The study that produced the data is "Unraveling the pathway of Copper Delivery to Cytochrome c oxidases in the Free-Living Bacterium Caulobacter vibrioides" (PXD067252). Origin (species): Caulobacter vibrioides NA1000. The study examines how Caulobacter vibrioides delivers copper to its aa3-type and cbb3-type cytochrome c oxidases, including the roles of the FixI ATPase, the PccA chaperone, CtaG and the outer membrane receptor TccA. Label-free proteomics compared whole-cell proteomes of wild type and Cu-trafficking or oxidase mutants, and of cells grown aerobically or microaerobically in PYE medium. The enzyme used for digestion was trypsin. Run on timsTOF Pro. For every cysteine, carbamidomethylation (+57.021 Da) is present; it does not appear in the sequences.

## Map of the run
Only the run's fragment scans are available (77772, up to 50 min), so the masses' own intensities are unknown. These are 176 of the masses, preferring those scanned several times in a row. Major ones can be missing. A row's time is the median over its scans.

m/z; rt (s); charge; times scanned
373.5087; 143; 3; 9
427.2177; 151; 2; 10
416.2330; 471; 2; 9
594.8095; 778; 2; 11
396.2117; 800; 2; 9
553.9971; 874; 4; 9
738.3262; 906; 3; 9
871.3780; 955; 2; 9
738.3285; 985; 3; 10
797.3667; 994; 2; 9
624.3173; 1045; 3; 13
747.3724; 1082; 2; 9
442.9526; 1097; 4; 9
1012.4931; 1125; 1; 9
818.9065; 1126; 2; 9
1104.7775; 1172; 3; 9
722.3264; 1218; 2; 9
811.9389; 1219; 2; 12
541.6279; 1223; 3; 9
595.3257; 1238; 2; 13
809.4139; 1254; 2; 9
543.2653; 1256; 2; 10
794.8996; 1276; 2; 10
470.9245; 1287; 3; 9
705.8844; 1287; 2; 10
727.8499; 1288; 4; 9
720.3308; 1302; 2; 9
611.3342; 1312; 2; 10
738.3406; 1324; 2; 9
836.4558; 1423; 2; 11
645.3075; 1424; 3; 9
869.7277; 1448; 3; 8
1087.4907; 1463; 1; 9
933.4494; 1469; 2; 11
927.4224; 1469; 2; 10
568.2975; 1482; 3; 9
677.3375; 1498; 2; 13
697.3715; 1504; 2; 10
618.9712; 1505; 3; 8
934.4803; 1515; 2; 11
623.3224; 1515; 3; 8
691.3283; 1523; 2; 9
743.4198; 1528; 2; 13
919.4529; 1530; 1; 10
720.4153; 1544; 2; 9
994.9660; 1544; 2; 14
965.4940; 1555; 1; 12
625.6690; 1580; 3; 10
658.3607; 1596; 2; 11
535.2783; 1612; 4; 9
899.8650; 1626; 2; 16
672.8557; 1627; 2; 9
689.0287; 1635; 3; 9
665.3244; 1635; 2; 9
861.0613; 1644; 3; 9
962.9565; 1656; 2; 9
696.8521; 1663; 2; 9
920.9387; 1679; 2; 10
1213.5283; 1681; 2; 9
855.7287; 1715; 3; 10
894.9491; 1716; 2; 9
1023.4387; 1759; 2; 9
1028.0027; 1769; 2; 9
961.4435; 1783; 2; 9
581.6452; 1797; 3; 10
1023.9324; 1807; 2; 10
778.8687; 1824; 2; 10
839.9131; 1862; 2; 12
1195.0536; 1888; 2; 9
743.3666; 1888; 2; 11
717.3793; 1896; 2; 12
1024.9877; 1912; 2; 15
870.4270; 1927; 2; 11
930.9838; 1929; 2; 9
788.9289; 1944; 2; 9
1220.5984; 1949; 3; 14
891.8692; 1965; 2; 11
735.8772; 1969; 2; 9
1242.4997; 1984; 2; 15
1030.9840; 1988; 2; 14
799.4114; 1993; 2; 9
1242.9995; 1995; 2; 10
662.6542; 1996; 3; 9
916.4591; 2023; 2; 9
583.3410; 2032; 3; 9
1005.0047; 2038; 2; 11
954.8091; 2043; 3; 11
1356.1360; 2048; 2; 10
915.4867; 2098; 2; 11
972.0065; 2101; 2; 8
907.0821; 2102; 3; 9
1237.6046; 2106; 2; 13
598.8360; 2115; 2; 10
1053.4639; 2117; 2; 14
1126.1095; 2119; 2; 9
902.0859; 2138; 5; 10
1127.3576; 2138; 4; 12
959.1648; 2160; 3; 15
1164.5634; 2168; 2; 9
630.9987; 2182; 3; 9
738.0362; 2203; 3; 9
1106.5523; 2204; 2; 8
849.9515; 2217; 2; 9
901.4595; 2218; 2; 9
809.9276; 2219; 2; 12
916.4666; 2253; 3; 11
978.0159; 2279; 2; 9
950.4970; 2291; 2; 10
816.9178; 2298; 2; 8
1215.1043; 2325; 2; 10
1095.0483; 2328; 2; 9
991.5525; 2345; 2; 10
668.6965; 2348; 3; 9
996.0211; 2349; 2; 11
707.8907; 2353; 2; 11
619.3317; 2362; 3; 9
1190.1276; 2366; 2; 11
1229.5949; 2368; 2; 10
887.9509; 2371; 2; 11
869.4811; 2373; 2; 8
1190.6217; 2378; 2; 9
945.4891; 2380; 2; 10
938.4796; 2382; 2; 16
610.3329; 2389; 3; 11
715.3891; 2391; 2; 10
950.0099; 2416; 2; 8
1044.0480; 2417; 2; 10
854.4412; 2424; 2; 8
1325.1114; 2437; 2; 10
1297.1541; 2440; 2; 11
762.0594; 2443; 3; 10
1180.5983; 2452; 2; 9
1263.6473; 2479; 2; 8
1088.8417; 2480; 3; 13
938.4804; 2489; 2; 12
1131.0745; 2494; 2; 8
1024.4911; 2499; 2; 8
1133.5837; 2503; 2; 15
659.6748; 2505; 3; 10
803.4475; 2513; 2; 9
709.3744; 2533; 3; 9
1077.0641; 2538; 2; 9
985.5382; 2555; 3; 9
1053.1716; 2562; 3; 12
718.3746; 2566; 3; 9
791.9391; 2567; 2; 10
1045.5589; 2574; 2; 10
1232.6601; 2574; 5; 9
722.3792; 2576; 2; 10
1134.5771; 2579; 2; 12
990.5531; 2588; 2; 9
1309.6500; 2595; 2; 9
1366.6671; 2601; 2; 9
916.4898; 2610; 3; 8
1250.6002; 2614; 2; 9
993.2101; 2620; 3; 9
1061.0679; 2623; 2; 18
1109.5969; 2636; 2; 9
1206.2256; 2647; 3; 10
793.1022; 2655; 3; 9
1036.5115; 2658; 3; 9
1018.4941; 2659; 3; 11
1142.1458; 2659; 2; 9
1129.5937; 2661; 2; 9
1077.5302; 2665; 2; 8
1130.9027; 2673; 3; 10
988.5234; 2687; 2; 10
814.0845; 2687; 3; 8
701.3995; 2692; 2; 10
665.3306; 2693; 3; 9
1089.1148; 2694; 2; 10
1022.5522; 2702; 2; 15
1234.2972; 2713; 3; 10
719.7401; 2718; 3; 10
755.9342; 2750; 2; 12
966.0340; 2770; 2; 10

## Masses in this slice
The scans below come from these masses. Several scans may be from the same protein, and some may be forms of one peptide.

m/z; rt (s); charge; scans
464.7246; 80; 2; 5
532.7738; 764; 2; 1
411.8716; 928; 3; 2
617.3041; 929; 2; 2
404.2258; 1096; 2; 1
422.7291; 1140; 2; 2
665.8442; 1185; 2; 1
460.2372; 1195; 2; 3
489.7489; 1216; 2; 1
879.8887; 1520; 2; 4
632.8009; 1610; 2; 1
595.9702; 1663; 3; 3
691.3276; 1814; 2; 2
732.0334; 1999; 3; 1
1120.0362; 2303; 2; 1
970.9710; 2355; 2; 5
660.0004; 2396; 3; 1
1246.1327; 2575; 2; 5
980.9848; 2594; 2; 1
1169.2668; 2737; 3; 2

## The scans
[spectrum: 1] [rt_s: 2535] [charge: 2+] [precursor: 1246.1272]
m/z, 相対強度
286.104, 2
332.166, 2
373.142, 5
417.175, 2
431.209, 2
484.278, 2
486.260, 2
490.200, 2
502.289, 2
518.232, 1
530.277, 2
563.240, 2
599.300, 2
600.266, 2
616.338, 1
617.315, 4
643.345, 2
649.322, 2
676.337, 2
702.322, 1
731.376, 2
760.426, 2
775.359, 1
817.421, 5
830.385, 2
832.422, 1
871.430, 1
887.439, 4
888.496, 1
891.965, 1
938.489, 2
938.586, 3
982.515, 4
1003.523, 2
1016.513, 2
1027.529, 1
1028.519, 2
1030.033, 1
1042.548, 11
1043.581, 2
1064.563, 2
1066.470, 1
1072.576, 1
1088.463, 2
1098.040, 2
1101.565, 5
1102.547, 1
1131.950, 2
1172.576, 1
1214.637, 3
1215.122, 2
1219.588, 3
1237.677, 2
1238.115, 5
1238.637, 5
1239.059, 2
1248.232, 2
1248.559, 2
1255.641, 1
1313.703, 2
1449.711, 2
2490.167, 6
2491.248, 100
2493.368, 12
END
Matches:
- MVTGELVSAIAM[Oxidation]TEPGAGSDLQGIK - probable
Matched peaks:
m/z 332.166: b3
m/z 518.232: b5
m/z 760.426: y7
m/z 817.421: b8
m/z 888.496: y9
m/z 1042.548: y11
m/z 1072.576: b11
m/z 1255.641: y13-NH3
m/z 1449.711: b14
m/z 2491.248: precursor

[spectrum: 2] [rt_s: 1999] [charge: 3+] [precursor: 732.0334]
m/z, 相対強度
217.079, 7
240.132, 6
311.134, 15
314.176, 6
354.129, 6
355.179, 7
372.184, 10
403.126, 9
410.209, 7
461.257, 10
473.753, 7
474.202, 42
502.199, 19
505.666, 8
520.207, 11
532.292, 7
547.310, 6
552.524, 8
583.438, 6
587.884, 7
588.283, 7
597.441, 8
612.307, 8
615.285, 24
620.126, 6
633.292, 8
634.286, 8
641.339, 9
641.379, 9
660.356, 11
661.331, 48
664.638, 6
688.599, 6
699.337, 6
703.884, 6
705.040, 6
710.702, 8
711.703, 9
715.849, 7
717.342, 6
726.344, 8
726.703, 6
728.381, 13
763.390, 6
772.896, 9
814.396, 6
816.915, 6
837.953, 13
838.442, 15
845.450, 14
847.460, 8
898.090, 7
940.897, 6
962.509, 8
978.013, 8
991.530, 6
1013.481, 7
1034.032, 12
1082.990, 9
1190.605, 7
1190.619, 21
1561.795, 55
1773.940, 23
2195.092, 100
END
Matches:
- ESGM[Oxidation]VINEKPFTIAEAQSAR - probable
Matched peaks:
m/z 217.079: b2
m/z 403.126: b4-H2O
m/z 473.753: y9++
m/z 502.199: b5-H2O
m/z 520.207: b5
m/z 532.292: y5
m/z 615.285: b6-H2O
m/z 633.292: b6
m/z 661.331: y6
m/z 710.702: precursor-CH4SO+++
m/z 726.344: precursor-NH3+++
m/z 772.896: y14-NH3++
m/z 837.953: y15++
m/z 845.450: y8
m/z 1190.619: y11
m/z 1561.795: y14
m/z 1773.940: y16

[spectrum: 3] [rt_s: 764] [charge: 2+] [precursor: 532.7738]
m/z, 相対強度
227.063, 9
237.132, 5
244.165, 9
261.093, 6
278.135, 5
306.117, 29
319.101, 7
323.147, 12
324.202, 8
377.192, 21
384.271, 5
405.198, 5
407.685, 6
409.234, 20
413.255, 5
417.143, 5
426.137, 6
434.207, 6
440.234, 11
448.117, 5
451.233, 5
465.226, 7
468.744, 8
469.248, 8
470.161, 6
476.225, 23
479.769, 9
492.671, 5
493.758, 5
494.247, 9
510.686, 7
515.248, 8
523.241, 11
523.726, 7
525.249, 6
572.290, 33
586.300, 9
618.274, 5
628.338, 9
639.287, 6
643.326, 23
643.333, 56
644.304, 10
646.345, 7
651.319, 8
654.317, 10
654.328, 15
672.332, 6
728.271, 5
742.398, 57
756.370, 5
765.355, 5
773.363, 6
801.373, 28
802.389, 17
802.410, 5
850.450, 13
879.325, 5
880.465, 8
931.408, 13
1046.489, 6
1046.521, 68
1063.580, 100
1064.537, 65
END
Matches:
- QGHVAYPHR - confident
Matched peaks:
m/z 278.135: y4-NH3++
m/z 306.117: b3-NH3
m/z 323.147: b3
m/z 377.192: b7++
m/z 409.234: y3
m/z 440.234: y7++
m/z 468.744: y8++
m/z 469.248: y8++ isotope
m/z 476.225: b5-NH3
m/z 572.290: y4
m/z 639.287: b6-NH3
m/z 643.333: y5
m/z 742.398: y6
m/z 1064.537: precursor

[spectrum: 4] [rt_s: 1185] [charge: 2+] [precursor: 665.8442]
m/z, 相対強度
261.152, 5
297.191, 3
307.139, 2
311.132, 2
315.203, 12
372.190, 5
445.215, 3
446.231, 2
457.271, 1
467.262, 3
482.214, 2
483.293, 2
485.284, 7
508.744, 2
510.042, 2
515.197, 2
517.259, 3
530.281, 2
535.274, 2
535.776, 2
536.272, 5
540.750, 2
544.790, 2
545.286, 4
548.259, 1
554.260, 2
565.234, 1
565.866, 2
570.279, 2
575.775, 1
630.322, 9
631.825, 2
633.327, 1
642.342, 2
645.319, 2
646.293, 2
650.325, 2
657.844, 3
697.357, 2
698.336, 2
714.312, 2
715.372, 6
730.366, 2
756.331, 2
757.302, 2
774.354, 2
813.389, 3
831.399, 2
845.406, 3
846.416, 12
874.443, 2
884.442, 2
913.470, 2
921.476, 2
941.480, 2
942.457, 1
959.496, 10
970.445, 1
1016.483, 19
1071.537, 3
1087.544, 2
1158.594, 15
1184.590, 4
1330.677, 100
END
Matches:
- ATAQLMERDPAK - confident
Matched peaks:
m/z 297.191: y3-H2O
m/z 315.203: y3
m/z 372.190: b4
m/z 467.262: b5-H2O
m/z 508.744: b9++
m/z 535.274: y9-H2O++
m/z 535.776: y9-NH3++
m/z 548.259: b10-H2O++
m/z 630.322: y11++
m/z 697.357: y6-H2O
m/z 698.336: y6-NH3
m/z 715.372: y6
m/z 846.416: y7
m/z 884.442: b8-NH3
m/z 941.480: y8-H2O
m/z 959.496: y8
m/z 1016.483: b9
m/z 1087.544: y9
m/z 1158.594: y10
m/z 1184.590: b11
m/z 1330.677: precursor

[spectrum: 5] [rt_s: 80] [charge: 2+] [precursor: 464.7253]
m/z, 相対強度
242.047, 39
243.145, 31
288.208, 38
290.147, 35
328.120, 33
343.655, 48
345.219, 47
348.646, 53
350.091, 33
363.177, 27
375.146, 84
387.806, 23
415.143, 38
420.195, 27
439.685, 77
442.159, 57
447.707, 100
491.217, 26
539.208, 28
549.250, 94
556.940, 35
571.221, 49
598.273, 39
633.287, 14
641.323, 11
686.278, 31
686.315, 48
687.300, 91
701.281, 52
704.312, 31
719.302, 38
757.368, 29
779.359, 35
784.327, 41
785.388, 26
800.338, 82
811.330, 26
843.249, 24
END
Matches:
- KNHCVDR - confident
Matched peaks:
m/z 243.145: b2
m/z 290.147: y2
m/z 343.655: y5++
m/z 363.177: b3-NH3
m/z 549.250: y4
m/z 686.315: y5
m/z 800.338: y6

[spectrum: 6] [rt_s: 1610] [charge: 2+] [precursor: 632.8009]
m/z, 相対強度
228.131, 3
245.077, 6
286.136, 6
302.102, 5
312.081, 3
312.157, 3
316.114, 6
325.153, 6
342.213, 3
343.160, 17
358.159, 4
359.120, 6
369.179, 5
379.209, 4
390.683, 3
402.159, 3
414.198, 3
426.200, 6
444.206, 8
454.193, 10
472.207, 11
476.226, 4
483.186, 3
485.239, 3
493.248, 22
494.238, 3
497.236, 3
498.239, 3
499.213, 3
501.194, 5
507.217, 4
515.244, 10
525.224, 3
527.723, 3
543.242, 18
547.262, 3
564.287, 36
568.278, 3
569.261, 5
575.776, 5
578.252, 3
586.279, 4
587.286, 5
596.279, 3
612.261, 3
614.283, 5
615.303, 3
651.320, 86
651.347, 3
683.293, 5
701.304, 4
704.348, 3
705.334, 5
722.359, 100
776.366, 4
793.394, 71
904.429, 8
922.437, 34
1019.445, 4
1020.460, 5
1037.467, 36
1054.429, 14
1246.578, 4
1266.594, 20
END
Matches:
- GGLDEAASANGFR - confident
Matched peaks:
m/z 228.131: b3
m/z 245.077: int. DE
m/z 316.114: int. DEA
m/z 325.153: b4-H2O
m/z 343.160: b4
m/z 358.159: int. LDE
m/z 379.209: y3
m/z 444.206: a5
m/z 454.193: b5-H2O
m/z 472.207: b5
m/z 476.226: y4-NH3
m/z 493.248: y4
m/z 515.244: a6
m/z 525.224: b6-H2O
m/z 543.242: b6
m/z 547.262: y5-NH3
m/z 564.287: y5
m/z 575.776: y11++
m/z 586.279: a7
m/z 596.279: b7-H2O
m/z 614.283: b7
m/z 651.320: y6
m/z 683.293: b8-H2O
m/z 701.304: b8
m/z 704.348: y7-H2O
m/z 705.334: y7-NH3
m/z 722.359: y7
m/z 776.366: y8-NH3
m/z 793.394: y8
m/z 904.429: y9-H2O
m/z 922.437: y9
m/z 1019.445: y10-H2O
m/z 1037.467: y10

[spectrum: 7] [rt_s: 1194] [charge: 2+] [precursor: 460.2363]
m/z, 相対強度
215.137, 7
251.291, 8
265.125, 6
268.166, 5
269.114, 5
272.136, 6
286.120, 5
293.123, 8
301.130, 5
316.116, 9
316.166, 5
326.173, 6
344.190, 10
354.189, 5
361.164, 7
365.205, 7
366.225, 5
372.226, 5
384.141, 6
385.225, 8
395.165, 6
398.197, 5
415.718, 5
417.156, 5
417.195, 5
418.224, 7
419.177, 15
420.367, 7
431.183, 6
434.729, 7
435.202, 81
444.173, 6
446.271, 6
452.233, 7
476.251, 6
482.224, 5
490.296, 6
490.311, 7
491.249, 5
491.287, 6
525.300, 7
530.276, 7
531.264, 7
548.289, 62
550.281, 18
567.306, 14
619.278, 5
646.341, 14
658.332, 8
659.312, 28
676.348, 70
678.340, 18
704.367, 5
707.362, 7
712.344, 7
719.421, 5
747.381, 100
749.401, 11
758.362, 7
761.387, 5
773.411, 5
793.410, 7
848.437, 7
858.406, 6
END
Relative to scan 4, the neutral mass is about 411.22 Da lighter. Moved by the same mass: scan 4's y7 to 435.202 (y3 here), y8 to 548.289 (y4 here), y10 to 747.381 (y6 here).
Matches:
- ATAQLMER - confident
Matched peaks:
m/z 415.718: y7-H2O++
m/z 417.195: y3-H2O
m/z 435.202: y3
m/z 530.276: y4-H2O
m/z 531.264: y4-NH3
m/z 548.289: y4
m/z 658.332: y5-H2O
m/z 659.312: y5-NH3
m/z 676.348: y5
m/z 747.381: y6
m/z 848.437: y7

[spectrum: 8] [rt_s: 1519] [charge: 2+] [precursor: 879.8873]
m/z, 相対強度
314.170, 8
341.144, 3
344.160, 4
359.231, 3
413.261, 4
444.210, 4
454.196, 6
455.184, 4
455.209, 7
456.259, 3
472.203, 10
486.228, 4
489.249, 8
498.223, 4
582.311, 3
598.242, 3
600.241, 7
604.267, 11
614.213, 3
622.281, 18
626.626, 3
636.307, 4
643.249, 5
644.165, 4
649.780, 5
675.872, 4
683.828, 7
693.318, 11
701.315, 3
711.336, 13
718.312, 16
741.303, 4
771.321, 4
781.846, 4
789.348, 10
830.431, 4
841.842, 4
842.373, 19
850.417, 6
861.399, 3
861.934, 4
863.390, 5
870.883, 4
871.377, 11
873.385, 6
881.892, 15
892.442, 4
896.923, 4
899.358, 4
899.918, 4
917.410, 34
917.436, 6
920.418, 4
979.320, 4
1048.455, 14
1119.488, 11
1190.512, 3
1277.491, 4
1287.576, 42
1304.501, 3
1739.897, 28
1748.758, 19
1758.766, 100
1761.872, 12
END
Matches:
- ELGGDPAAMGAANDQDAR - confident
Matched peaks:
m/z 341.144: int. GDPA
m/z 344.160: y3-NH3
m/z 444.210: a5
m/z 454.196: b5-H2O
m/z 472.203: b5
m/z 489.249: y4
m/z 604.267: y5
m/z 622.281: b7-H2O
m/z 693.318: b8-H2O
m/z 711.336: b8
m/z 718.312: y6
m/z 789.348: y7
m/z 842.373: b9
m/z 870.883: precursor-H2O++
m/z 871.377: precursor-NH3++
m/z 917.410: y9
m/z 1048.455: y10
m/z 1119.488: y11
m/z 1190.512: y12
m/z 1287.576: y13
m/z 1758.766: precursor

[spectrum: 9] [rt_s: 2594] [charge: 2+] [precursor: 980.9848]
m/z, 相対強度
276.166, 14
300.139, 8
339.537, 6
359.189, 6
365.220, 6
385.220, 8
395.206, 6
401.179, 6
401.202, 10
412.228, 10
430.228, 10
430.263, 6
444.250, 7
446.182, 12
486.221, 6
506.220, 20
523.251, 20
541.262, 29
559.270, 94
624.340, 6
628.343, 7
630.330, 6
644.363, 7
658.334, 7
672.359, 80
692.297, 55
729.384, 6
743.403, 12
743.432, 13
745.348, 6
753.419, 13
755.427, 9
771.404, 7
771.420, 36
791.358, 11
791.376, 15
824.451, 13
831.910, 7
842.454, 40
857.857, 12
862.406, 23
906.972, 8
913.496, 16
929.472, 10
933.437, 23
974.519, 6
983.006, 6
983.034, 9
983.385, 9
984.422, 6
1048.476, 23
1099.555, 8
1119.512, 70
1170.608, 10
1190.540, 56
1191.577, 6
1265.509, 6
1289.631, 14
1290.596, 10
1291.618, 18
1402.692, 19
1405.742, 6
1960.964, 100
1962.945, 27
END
Matches:
- TGLSAEIVAADAAVWDDTR - confident
Matched peaks:
m/z 276.166: y2
m/z 359.189: b4
m/z 401.179: int. VWD
m/z 401.202: int. LSAE
m/z 430.228: b5
m/z 506.220: y4
m/z 541.262: b6-H2O
m/z 559.270: b6
m/z 644.363: a7
m/z 672.359: b7
m/z 692.297: y5
m/z 743.432: a8
m/z 753.419: b8-H2O
m/z 771.420: b8
m/z 791.376: y6
m/z 824.451: b9-H2O
m/z 842.454: b9
m/z 862.406: y7
m/z 913.496: b10
m/z 933.437: y8
m/z 1048.476: y9
m/z 1099.555: b12
m/z 1119.512: y10
m/z 1170.608: b13
m/z 1190.540: y11
m/z 1289.631: y12
m/z 1402.692: y13
m/z 1960.964: precursor

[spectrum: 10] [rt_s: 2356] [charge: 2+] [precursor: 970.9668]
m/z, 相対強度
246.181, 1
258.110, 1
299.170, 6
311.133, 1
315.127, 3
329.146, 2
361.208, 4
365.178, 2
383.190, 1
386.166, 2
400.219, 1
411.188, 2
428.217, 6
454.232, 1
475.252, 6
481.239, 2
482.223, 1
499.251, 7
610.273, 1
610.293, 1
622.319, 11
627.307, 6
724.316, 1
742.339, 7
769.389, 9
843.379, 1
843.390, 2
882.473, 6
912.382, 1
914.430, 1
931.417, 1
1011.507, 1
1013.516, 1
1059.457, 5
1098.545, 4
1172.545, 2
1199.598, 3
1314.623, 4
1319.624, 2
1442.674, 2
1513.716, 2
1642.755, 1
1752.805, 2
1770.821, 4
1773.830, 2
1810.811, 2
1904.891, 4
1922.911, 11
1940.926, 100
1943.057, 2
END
Matches:
- LGQEAQDTSELFFNDVK - confident
Matched peaks:
m/z 246.181: y2
m/z 258.110: int. QE
m/z 299.170: b3
m/z 311.133: int. QEA-H2O
m/z 329.146: int. QEA
m/z 361.208: y3
m/z 386.166: int. GQEA
m/z 400.219: a4
m/z 411.188: b4-NH3
m/z 428.217: b4
m/z 475.252: y4
m/z 481.239: b5-H2O
m/z 482.223: b5-NH3
m/z 499.251: b5
m/z 622.319: y5
m/z 627.307: b6
m/z 724.316: b7-H2O
m/z 742.339: b7
m/z 769.389: y6
m/z 843.379: b8
m/z 882.473: y7
m/z 914.430: y16++
m/z 1011.507: y8
m/z 1059.457: b10
m/z 1098.545: y9
m/z 1172.545: b11
m/z 1199.598: y10
m/z 1314.623: y11
m/z 1319.624: b12
m/z 1442.674: y12
m/z 1513.716: y13
m/z 1642.755: y14
m/z 1752.805: y15-H2O
m/z 1770.821: y15
m/z 1810.811: y16-NH3
m/z 1940.926: precursor

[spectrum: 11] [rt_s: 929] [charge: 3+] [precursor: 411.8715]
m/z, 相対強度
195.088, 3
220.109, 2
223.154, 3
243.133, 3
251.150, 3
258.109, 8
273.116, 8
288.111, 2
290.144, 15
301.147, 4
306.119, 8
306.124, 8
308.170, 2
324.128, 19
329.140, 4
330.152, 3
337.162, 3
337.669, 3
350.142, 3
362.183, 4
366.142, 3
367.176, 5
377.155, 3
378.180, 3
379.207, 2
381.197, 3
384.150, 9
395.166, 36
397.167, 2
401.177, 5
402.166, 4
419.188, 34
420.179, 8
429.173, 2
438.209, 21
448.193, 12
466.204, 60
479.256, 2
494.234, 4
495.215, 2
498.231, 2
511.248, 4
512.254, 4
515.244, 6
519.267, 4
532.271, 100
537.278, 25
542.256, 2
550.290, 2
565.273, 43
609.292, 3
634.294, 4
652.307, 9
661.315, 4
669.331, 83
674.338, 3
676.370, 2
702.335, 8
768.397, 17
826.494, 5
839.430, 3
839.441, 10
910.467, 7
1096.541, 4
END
Matches:
- HGEAAVHIEDR - confident
Matched peaks:
m/z 195.088: b2
m/z 223.154: int. HI-CO
m/z 243.133: int. IE
m/z 251.150: int. HI
m/z 258.109: int. GEA
m/z 273.116: y2-NH3
m/z 290.144: y2
m/z 306.119: b3-H2O
m/z 308.170: int. AVH
m/z 324.128: b3
m/z 377.155: b4-H2O
m/z 379.207: int. AAVH
m/z 395.166: b4
m/z 401.177: y3-H2O
m/z 402.166: y3-NH3
m/z 419.188: y3
m/z 438.209: a5
m/z 448.193: b5-H2O
m/z 466.204: b5
m/z 495.215: int. HIED
m/z 511.248: y9-H2O++
m/z 515.244: y4-NH3
m/z 532.271: y4
m/z 537.278: a6
m/z 565.273: b6
m/z 652.307: y5-NH3
m/z 669.331: y5
m/z 674.338: a7
m/z 702.335: b7
m/z 768.397: y6
m/z 839.441: y7
m/z 910.467: y8
m/z 1096.541: y10

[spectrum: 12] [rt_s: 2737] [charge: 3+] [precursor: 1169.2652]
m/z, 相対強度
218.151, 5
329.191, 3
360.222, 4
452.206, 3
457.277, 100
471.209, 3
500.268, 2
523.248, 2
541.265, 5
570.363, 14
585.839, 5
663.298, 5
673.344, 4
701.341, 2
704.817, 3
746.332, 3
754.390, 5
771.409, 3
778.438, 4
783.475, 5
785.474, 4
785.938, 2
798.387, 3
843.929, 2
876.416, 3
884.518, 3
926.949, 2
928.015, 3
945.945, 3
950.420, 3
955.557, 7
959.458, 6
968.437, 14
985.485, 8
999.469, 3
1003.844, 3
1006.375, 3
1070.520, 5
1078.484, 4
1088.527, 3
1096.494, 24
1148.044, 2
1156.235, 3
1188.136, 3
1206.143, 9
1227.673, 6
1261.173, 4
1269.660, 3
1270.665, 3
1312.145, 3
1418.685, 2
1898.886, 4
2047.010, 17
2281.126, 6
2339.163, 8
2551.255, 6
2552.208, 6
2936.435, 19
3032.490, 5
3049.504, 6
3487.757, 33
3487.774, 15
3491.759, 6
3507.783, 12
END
Matches:
- VLDDGYTGFQPSNLEITTIDVGNTATNVIPAAAK - probable
Matched peaks:
m/z 218.151: y2
m/z 360.222: y4
m/z 457.277: y5
m/z 541.265: int. PSNLE
m/z 570.363: y6
m/z 663.298: b6
m/z 746.332: b7-H2O
m/z 783.475: y8
m/z 884.518: y9
m/z 950.420: b9-H2O
m/z 955.557: y10
m/z 968.437: b9
m/z 1078.484: b10-H2O
m/z 1096.494: b10
m/z 1227.673: y13
m/z 1261.173: y25-NH3++
m/z 1269.660: y25++
m/z 2047.010: b19-H2O
m/z 2551.255: b24
m/z 2936.435: b28
m/z 3032.490: b29-NH3
m/z 3049.504: b29

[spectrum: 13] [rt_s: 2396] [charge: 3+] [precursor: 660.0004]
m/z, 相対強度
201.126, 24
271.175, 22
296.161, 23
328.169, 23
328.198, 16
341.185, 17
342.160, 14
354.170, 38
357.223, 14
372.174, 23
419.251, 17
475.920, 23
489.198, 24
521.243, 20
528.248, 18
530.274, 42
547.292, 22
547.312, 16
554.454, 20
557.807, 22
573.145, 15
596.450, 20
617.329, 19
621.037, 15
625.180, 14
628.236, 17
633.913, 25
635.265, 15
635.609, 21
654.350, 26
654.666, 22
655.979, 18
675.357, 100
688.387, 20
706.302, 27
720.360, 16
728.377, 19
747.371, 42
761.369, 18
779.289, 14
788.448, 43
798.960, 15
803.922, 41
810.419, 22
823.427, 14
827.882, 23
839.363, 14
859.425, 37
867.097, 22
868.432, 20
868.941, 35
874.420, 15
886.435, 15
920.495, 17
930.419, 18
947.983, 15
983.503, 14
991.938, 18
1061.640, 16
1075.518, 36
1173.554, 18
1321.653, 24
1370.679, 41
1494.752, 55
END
Matches: none found

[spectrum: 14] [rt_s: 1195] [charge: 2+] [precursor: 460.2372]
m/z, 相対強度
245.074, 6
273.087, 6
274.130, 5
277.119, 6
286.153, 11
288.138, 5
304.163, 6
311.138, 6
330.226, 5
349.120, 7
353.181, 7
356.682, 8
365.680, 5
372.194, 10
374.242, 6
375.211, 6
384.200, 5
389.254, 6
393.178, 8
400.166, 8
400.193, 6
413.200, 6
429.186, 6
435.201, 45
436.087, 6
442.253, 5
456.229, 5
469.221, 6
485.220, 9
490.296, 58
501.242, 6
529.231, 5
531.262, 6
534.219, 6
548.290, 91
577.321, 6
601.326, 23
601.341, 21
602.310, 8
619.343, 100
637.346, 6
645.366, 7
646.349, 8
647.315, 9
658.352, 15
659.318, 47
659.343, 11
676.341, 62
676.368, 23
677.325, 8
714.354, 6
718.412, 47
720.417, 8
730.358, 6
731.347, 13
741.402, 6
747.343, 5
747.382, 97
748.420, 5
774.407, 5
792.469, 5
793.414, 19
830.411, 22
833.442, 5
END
Same precursor as scan 7 and at about the same time. The peaks in common include that scan's y3, y4, y5 and y6.
Matches:
- ATAQLMER - confident
Matched peaks:
m/z 286.153: y2-H2O
m/z 304.163: y2
m/z 365.680: y6-NH3++
m/z 372.194: b4
m/z 435.201: y3
m/z 531.262: y4-NH3
m/z 548.290: y4
m/z 659.318: y5-NH3
m/z 676.341: y5
m/z 730.358: y6-NH3
m/z 747.382: y6
m/z 830.411: y7-H2O
Apparently also in the isolation window: SDVETTLR, charge 2, m/z 460.74; its peaks: y3 389.254, y4 490.296, y5 619.343, y6 718.412, y7 833.442

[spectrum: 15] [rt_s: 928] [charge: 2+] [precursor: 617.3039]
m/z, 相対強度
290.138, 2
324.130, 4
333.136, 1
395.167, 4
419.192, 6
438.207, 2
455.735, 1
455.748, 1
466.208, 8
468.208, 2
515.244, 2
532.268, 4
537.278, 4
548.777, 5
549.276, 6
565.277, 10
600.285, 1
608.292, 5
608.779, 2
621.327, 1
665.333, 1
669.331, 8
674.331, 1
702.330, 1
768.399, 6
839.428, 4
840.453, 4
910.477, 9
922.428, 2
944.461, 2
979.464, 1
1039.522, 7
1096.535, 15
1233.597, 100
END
The same neutral mass as scan 11, in a different charge state and at about the same time. Recurring here: scan 11's b7, y3, y4, y5, y6, y7, y8 and y10.
Matches:
- HGEAAVHIEDR - confident
Matched peaks:
m/z 324.130: b3
m/z 395.167: b4
m/z 419.192: y3
m/z 438.207: a5
m/z 455.735: y8++
m/z 466.208: b5
m/z 515.244: y4-NH3
m/z 532.268: y4
m/z 537.278: a6
m/z 548.777: y10++
m/z 549.276: y10++ isotope
m/z 565.277: b6
m/z 608.292: precursor-H2O++
m/z 608.779: precursor-NH3++
m/z 669.331: y5
m/z 702.330: b7
m/z 768.399: y6
m/z 839.428: y7
m/z 910.477: y8
m/z 944.461: b9
m/z 1039.522: y9
m/z 1096.535: y10
m/z 1233.597: precursor

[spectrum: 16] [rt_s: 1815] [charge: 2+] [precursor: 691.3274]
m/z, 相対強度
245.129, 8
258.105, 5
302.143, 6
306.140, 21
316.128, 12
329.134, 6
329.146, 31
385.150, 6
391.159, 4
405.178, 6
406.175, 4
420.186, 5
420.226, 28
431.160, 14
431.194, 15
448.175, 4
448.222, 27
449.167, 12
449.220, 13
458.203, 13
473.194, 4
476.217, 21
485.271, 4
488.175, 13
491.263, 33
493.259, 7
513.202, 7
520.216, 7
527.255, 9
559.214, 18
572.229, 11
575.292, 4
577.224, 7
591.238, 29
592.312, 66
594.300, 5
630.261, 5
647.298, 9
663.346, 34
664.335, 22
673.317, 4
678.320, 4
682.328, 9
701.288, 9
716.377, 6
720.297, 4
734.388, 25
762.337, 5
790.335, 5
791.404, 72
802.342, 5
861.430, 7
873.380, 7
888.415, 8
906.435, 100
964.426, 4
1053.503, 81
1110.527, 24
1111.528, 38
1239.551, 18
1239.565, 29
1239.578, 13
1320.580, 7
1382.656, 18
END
Matches:
- AAEGFDGAATALCK - confident
Matched peaks:
m/z 329.146: b4
m/z 391.159: int. FDGA
m/z 405.178: int. AEGF
m/z 420.226: y3
m/z 448.222: a5
m/z 449.167: int. EGFD
m/z 458.203: b5-H2O
m/z 476.217: b5
m/z 491.263: y4
m/z 527.255: y10++
m/z 575.292: y5-NH3
m/z 591.238: b6
m/z 592.312: y5
m/z 630.261: b7-H2O
m/z 647.298: y13-NH3++
m/z 663.346: y6
m/z 682.328: precursor-H2O++
m/z 701.288: b8-H2O
m/z 716.377: y7-H2O
m/z 734.388: y7
m/z 762.337: a9
m/z 790.335: b9
m/z 791.404: y8
m/z 873.380: b10-H2O
m/z 888.415: y9-H2O
m/z 906.435: y9
m/z 1053.503: y10
m/z 1110.527: y11
m/z 1239.565: y12

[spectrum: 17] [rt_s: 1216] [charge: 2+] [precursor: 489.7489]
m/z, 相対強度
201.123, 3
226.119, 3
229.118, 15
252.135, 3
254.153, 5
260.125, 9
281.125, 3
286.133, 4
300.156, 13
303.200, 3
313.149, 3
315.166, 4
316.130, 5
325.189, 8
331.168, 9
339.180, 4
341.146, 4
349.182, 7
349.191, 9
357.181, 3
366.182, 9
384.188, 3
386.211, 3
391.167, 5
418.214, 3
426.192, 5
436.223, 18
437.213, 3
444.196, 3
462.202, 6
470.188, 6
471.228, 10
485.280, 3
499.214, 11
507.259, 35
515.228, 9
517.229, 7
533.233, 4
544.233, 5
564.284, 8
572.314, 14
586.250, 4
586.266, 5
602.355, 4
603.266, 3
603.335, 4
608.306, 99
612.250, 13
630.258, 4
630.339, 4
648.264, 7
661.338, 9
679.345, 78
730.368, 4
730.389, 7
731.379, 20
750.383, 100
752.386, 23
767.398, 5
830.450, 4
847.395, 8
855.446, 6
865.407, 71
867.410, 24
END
Matches:
- LDAATASMAK - confident
Matched peaks:
m/z 201.123: a2
m/z 229.118: b2
m/z 260.125: int. TAS
m/z 300.156: b3
m/z 315.166: int. AATA
m/z 331.168: y7-H2O++
m/z 349.191: y3
m/z 391.167: int. TASM
m/z 418.214: y4-H2O
m/z 436.223: y4
m/z 507.259: y5
m/z 608.306: y6
m/z 661.338: y7-H2O
m/z 679.345: y7
m/z 750.383: y8
m/z 847.395: y9-H2O
m/z 865.407: y9

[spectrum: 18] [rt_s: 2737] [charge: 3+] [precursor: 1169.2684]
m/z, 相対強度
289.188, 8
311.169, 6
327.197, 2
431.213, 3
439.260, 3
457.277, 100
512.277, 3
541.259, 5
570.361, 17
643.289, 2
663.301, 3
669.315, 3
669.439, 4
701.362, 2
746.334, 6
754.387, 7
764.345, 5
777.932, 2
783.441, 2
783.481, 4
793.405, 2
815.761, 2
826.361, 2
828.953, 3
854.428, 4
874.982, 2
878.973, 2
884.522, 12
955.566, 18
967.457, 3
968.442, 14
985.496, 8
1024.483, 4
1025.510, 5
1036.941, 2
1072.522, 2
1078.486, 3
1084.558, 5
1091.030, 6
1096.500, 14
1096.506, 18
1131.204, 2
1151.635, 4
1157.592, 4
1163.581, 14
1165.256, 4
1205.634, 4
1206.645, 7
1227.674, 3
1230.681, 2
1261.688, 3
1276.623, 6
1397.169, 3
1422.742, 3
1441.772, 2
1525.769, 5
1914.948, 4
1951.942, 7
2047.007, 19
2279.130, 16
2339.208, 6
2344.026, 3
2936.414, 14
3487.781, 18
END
Same precursor as scan 12 and at about the same time. Recurring here: scan 12's b10, b28, y5, y6, y8, y9, y10 and y13.
Matches:
- VLDDGYTGFQPSNLEITTIDVGNTATNVIPAAAK - probable
Matched peaks:
m/z 289.188: y3
m/z 431.213: int. TTID
m/z 457.277: y5
m/z 570.361: y6
m/z 663.301: b6
m/z 669.439: y7
m/z 746.334: b7-H2O
m/z 764.345: b7
m/z 777.932: y16++
m/z 783.481: y8
m/z 878.973: y18++
m/z 884.522: y9
m/z 955.566: y10
m/z 968.442: b9
m/z 1078.486: b10-H2O
m/z 1096.500: b10
m/z 1163.581: precursor-NH3+++
m/z 1205.634: y24++
m/z 1227.674: y13
m/z 1441.772: y15
m/z 1951.942: b18
m/z 2047.007: b19-H2O
m/z 2279.130: b21
m/z 2936.414: b28

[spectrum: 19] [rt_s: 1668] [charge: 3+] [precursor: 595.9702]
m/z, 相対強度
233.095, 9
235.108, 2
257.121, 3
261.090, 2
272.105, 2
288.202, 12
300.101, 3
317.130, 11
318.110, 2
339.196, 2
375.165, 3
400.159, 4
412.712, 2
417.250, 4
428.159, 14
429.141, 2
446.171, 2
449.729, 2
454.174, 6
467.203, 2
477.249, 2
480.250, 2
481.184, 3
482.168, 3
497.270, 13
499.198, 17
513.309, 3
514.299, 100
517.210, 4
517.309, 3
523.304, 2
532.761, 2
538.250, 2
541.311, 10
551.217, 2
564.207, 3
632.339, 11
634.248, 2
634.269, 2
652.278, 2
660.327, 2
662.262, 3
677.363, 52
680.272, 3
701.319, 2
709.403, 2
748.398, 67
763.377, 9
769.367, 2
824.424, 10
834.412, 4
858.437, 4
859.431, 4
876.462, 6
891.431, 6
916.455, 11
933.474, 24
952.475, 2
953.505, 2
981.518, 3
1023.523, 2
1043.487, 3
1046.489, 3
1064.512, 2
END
Matches:
- RPSVTPADAGAMDTLQR - probable
Matched peaks:
m/z 412.712: b8++
m/z 517.309: y4
m/z 523.304: b5-H2O
m/z 541.311: b5
m/z 632.339: y5
m/z 709.403: b7
m/z 763.377: y6
m/z 824.424: b8
m/z 834.412: y7
m/z 891.431: y8
m/z 952.475: b10
m/z 1023.523: b11

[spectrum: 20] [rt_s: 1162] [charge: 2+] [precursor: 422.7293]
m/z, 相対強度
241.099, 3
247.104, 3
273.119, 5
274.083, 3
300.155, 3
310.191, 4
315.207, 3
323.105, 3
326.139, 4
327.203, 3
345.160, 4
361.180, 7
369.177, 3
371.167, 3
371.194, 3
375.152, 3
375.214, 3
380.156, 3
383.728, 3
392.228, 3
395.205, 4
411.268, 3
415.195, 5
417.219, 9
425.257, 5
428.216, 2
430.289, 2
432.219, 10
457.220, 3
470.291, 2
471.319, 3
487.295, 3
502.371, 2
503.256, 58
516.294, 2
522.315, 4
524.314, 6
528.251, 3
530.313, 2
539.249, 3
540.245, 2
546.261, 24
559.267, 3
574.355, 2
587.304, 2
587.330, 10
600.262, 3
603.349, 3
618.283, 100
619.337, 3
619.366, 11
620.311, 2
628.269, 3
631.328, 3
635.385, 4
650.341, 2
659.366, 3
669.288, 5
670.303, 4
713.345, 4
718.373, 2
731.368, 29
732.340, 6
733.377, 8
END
Matches:
- ILDAAADR - confident
Matched peaks:
m/z 273.119: y2-NH3
m/z 300.155: int. LDA
m/z 361.180: y3
m/z 371.194: int. LDAA
m/z 415.195: y4-NH3
m/z 432.219: y4
m/z 503.256: y5
m/z 618.283: y6
m/z 731.368: y7

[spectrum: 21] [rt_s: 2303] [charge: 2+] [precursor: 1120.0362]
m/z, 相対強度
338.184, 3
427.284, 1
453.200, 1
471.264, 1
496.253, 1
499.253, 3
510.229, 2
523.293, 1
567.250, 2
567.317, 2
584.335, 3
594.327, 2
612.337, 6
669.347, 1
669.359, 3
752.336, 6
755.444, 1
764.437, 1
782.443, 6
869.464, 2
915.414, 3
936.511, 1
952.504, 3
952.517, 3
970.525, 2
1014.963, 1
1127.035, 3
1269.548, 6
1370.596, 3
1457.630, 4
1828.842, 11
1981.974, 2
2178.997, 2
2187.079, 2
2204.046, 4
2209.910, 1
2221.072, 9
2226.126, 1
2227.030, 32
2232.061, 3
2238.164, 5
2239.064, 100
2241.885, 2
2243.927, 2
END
Matches:
- AGEAGLLGLSTPEQYGGAGGDYR - confident
Matched peaks:
m/z 338.184: y2
m/z 499.253: b6
m/z 510.229: y4
m/z 567.250: y5
m/z 594.327: b7-H2O
m/z 612.337: b7
m/z 669.359: b8
m/z 752.336: y8
m/z 764.437: b9-H2O
m/z 782.443: b9
m/z 869.464: b10
m/z 915.414: y9
m/z 952.504: b11-H2O
m/z 970.525: b11
m/z 1269.548: y12
m/z 1370.596: y13
m/z 1457.630: y14
m/z 1981.974: y20
m/z 2239.064: precursor

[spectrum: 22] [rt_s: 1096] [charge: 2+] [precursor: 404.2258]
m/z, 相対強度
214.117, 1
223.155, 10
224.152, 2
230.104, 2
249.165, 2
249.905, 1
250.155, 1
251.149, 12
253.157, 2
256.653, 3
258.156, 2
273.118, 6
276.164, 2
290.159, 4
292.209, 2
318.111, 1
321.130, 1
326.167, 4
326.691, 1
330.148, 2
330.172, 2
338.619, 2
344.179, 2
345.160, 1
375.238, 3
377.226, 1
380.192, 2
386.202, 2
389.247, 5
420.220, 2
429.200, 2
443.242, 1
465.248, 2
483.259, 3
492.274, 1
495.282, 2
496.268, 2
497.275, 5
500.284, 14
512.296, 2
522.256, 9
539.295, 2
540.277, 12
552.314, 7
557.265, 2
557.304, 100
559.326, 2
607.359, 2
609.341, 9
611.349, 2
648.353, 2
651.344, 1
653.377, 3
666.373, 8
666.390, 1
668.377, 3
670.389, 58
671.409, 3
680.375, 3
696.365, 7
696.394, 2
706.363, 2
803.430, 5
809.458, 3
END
Matches:
- HLGPIDR - confident
Matched peaks:
m/z 223.155: a2
m/z 251.149: b2
m/z 273.118: y2-NH3
m/z 290.159: b3-H2O
m/z 326.691: y6-H2O++
m/z 386.202: y3-NH3
m/z 483.259: y4-NH3
m/z 500.284: y4
m/z 539.295: y5-H2O
m/z 540.277: y5-NH3
m/z 557.304: y5
m/z 670.389: y6

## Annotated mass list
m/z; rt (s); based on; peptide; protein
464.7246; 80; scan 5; KNHCVDR; Acyl-[acyl-carrier-protein] dehydrogenase MbtN (A0A0H3C2N9)
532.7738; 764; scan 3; QGHVAYPHR; dapE
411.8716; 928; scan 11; HGEAAVHIEDR; Probable branched-chain-amino-acid aminotransferase (A0A0H3CAD9)
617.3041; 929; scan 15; HGEAAVHIEDR; Probable branched-chain-amino-acid aminotransferase (A0A0H3CAD9)
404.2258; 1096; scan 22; HLGPIDR; rsmB
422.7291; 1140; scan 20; ILDAAADR; rsmB
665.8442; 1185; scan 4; ATAQLMERDPAK; greB
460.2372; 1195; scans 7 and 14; ATAQLMER; greB
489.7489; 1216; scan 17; LDAATASMAK; Acyl-[acyl-carrier-protein] dehydrogenase MbtN (A0A0H3C2N9)
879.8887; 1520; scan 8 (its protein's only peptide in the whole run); ELGGDPAAMGAANDQDAR; Enoyl-CoA hydratase/isomerase family (A0A0H3C7F5) (rests on one peptide)
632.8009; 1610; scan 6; GGLDEAASANGFR; rsmB
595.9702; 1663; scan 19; RPSVTPADAGAMDTLQR; dapE
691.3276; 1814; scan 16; AAEGFDGAATALCK; dapE
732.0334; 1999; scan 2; ESGM[Oxidation]VINEKPFTIAEAQSAR; Probable branched-chain-amino-acid aminotransferase (A0A0H3CAD9)
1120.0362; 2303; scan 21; AGEAGLLGLSTPEQYGGAGGDYR; Acyl-[acyl-carrier-protein] dehydrogenase MbtN (A0A0H3C2N9)
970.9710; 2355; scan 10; LGQEAQDTSELFFNDVK; Acyl-[acyl-carrier-protein] dehydrogenase MbtN (A0A0H3C2N9)
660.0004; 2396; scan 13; unknown; -
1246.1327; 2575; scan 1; MVTGELVSAIAM[Oxidation]TEPGAGSDLQGIK; Acyl-[acyl-carrier-protein] dehydrogenase MbtN (A0A0H3C2N9)
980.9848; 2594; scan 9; TGLSAEIVAADAAVWDDTR; rsmB
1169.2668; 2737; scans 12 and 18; VLDDGYTGFQPSNLEITTIDVGNTATNVIPAAAK; dapE

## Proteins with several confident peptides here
- Scans 1, 5, 10, 17 and 21: 5 peptides of Acyl-[acyl-carrier-protein] dehydrogenase MbtN (CCNA_00077, A0A0H3C2N9). These scans cover residues 42-48, 54-76, 122-146, 215-231 and 325-334 of its 391 residues.
- Scans 2, 11 and 15: 2 peptides of Probable branched-chain-amino-acid aminotransferase (CCNA_01818, A0A0H3CAD9). These scans cover residues 14-24 and 221-240 of its 287 residues.
- Scans 3, 12, 16, 18 and 19: 4 peptides of Succinyl-diaminopimelate desuccinylase (dapE, B8GYE7). These scans cover residues 23-39, 196-204, 223-256 and 283-296 of its 386 residues.
- Scans 4, 7 and 14: 2 peptides of Transcription elongation factor GreB (greB, A0A0H3C8P2). These scans cover residues 81-92 of its 160 residues.
- Scans 6, 9, 20 and 22: 4 peptides of 16S rRNA m5C methyltransferase RsmB (rsmB, A0A0H3C582). These scans cover residues 27-39, 59-65, 281-299 and 341-348 of its 429 residues.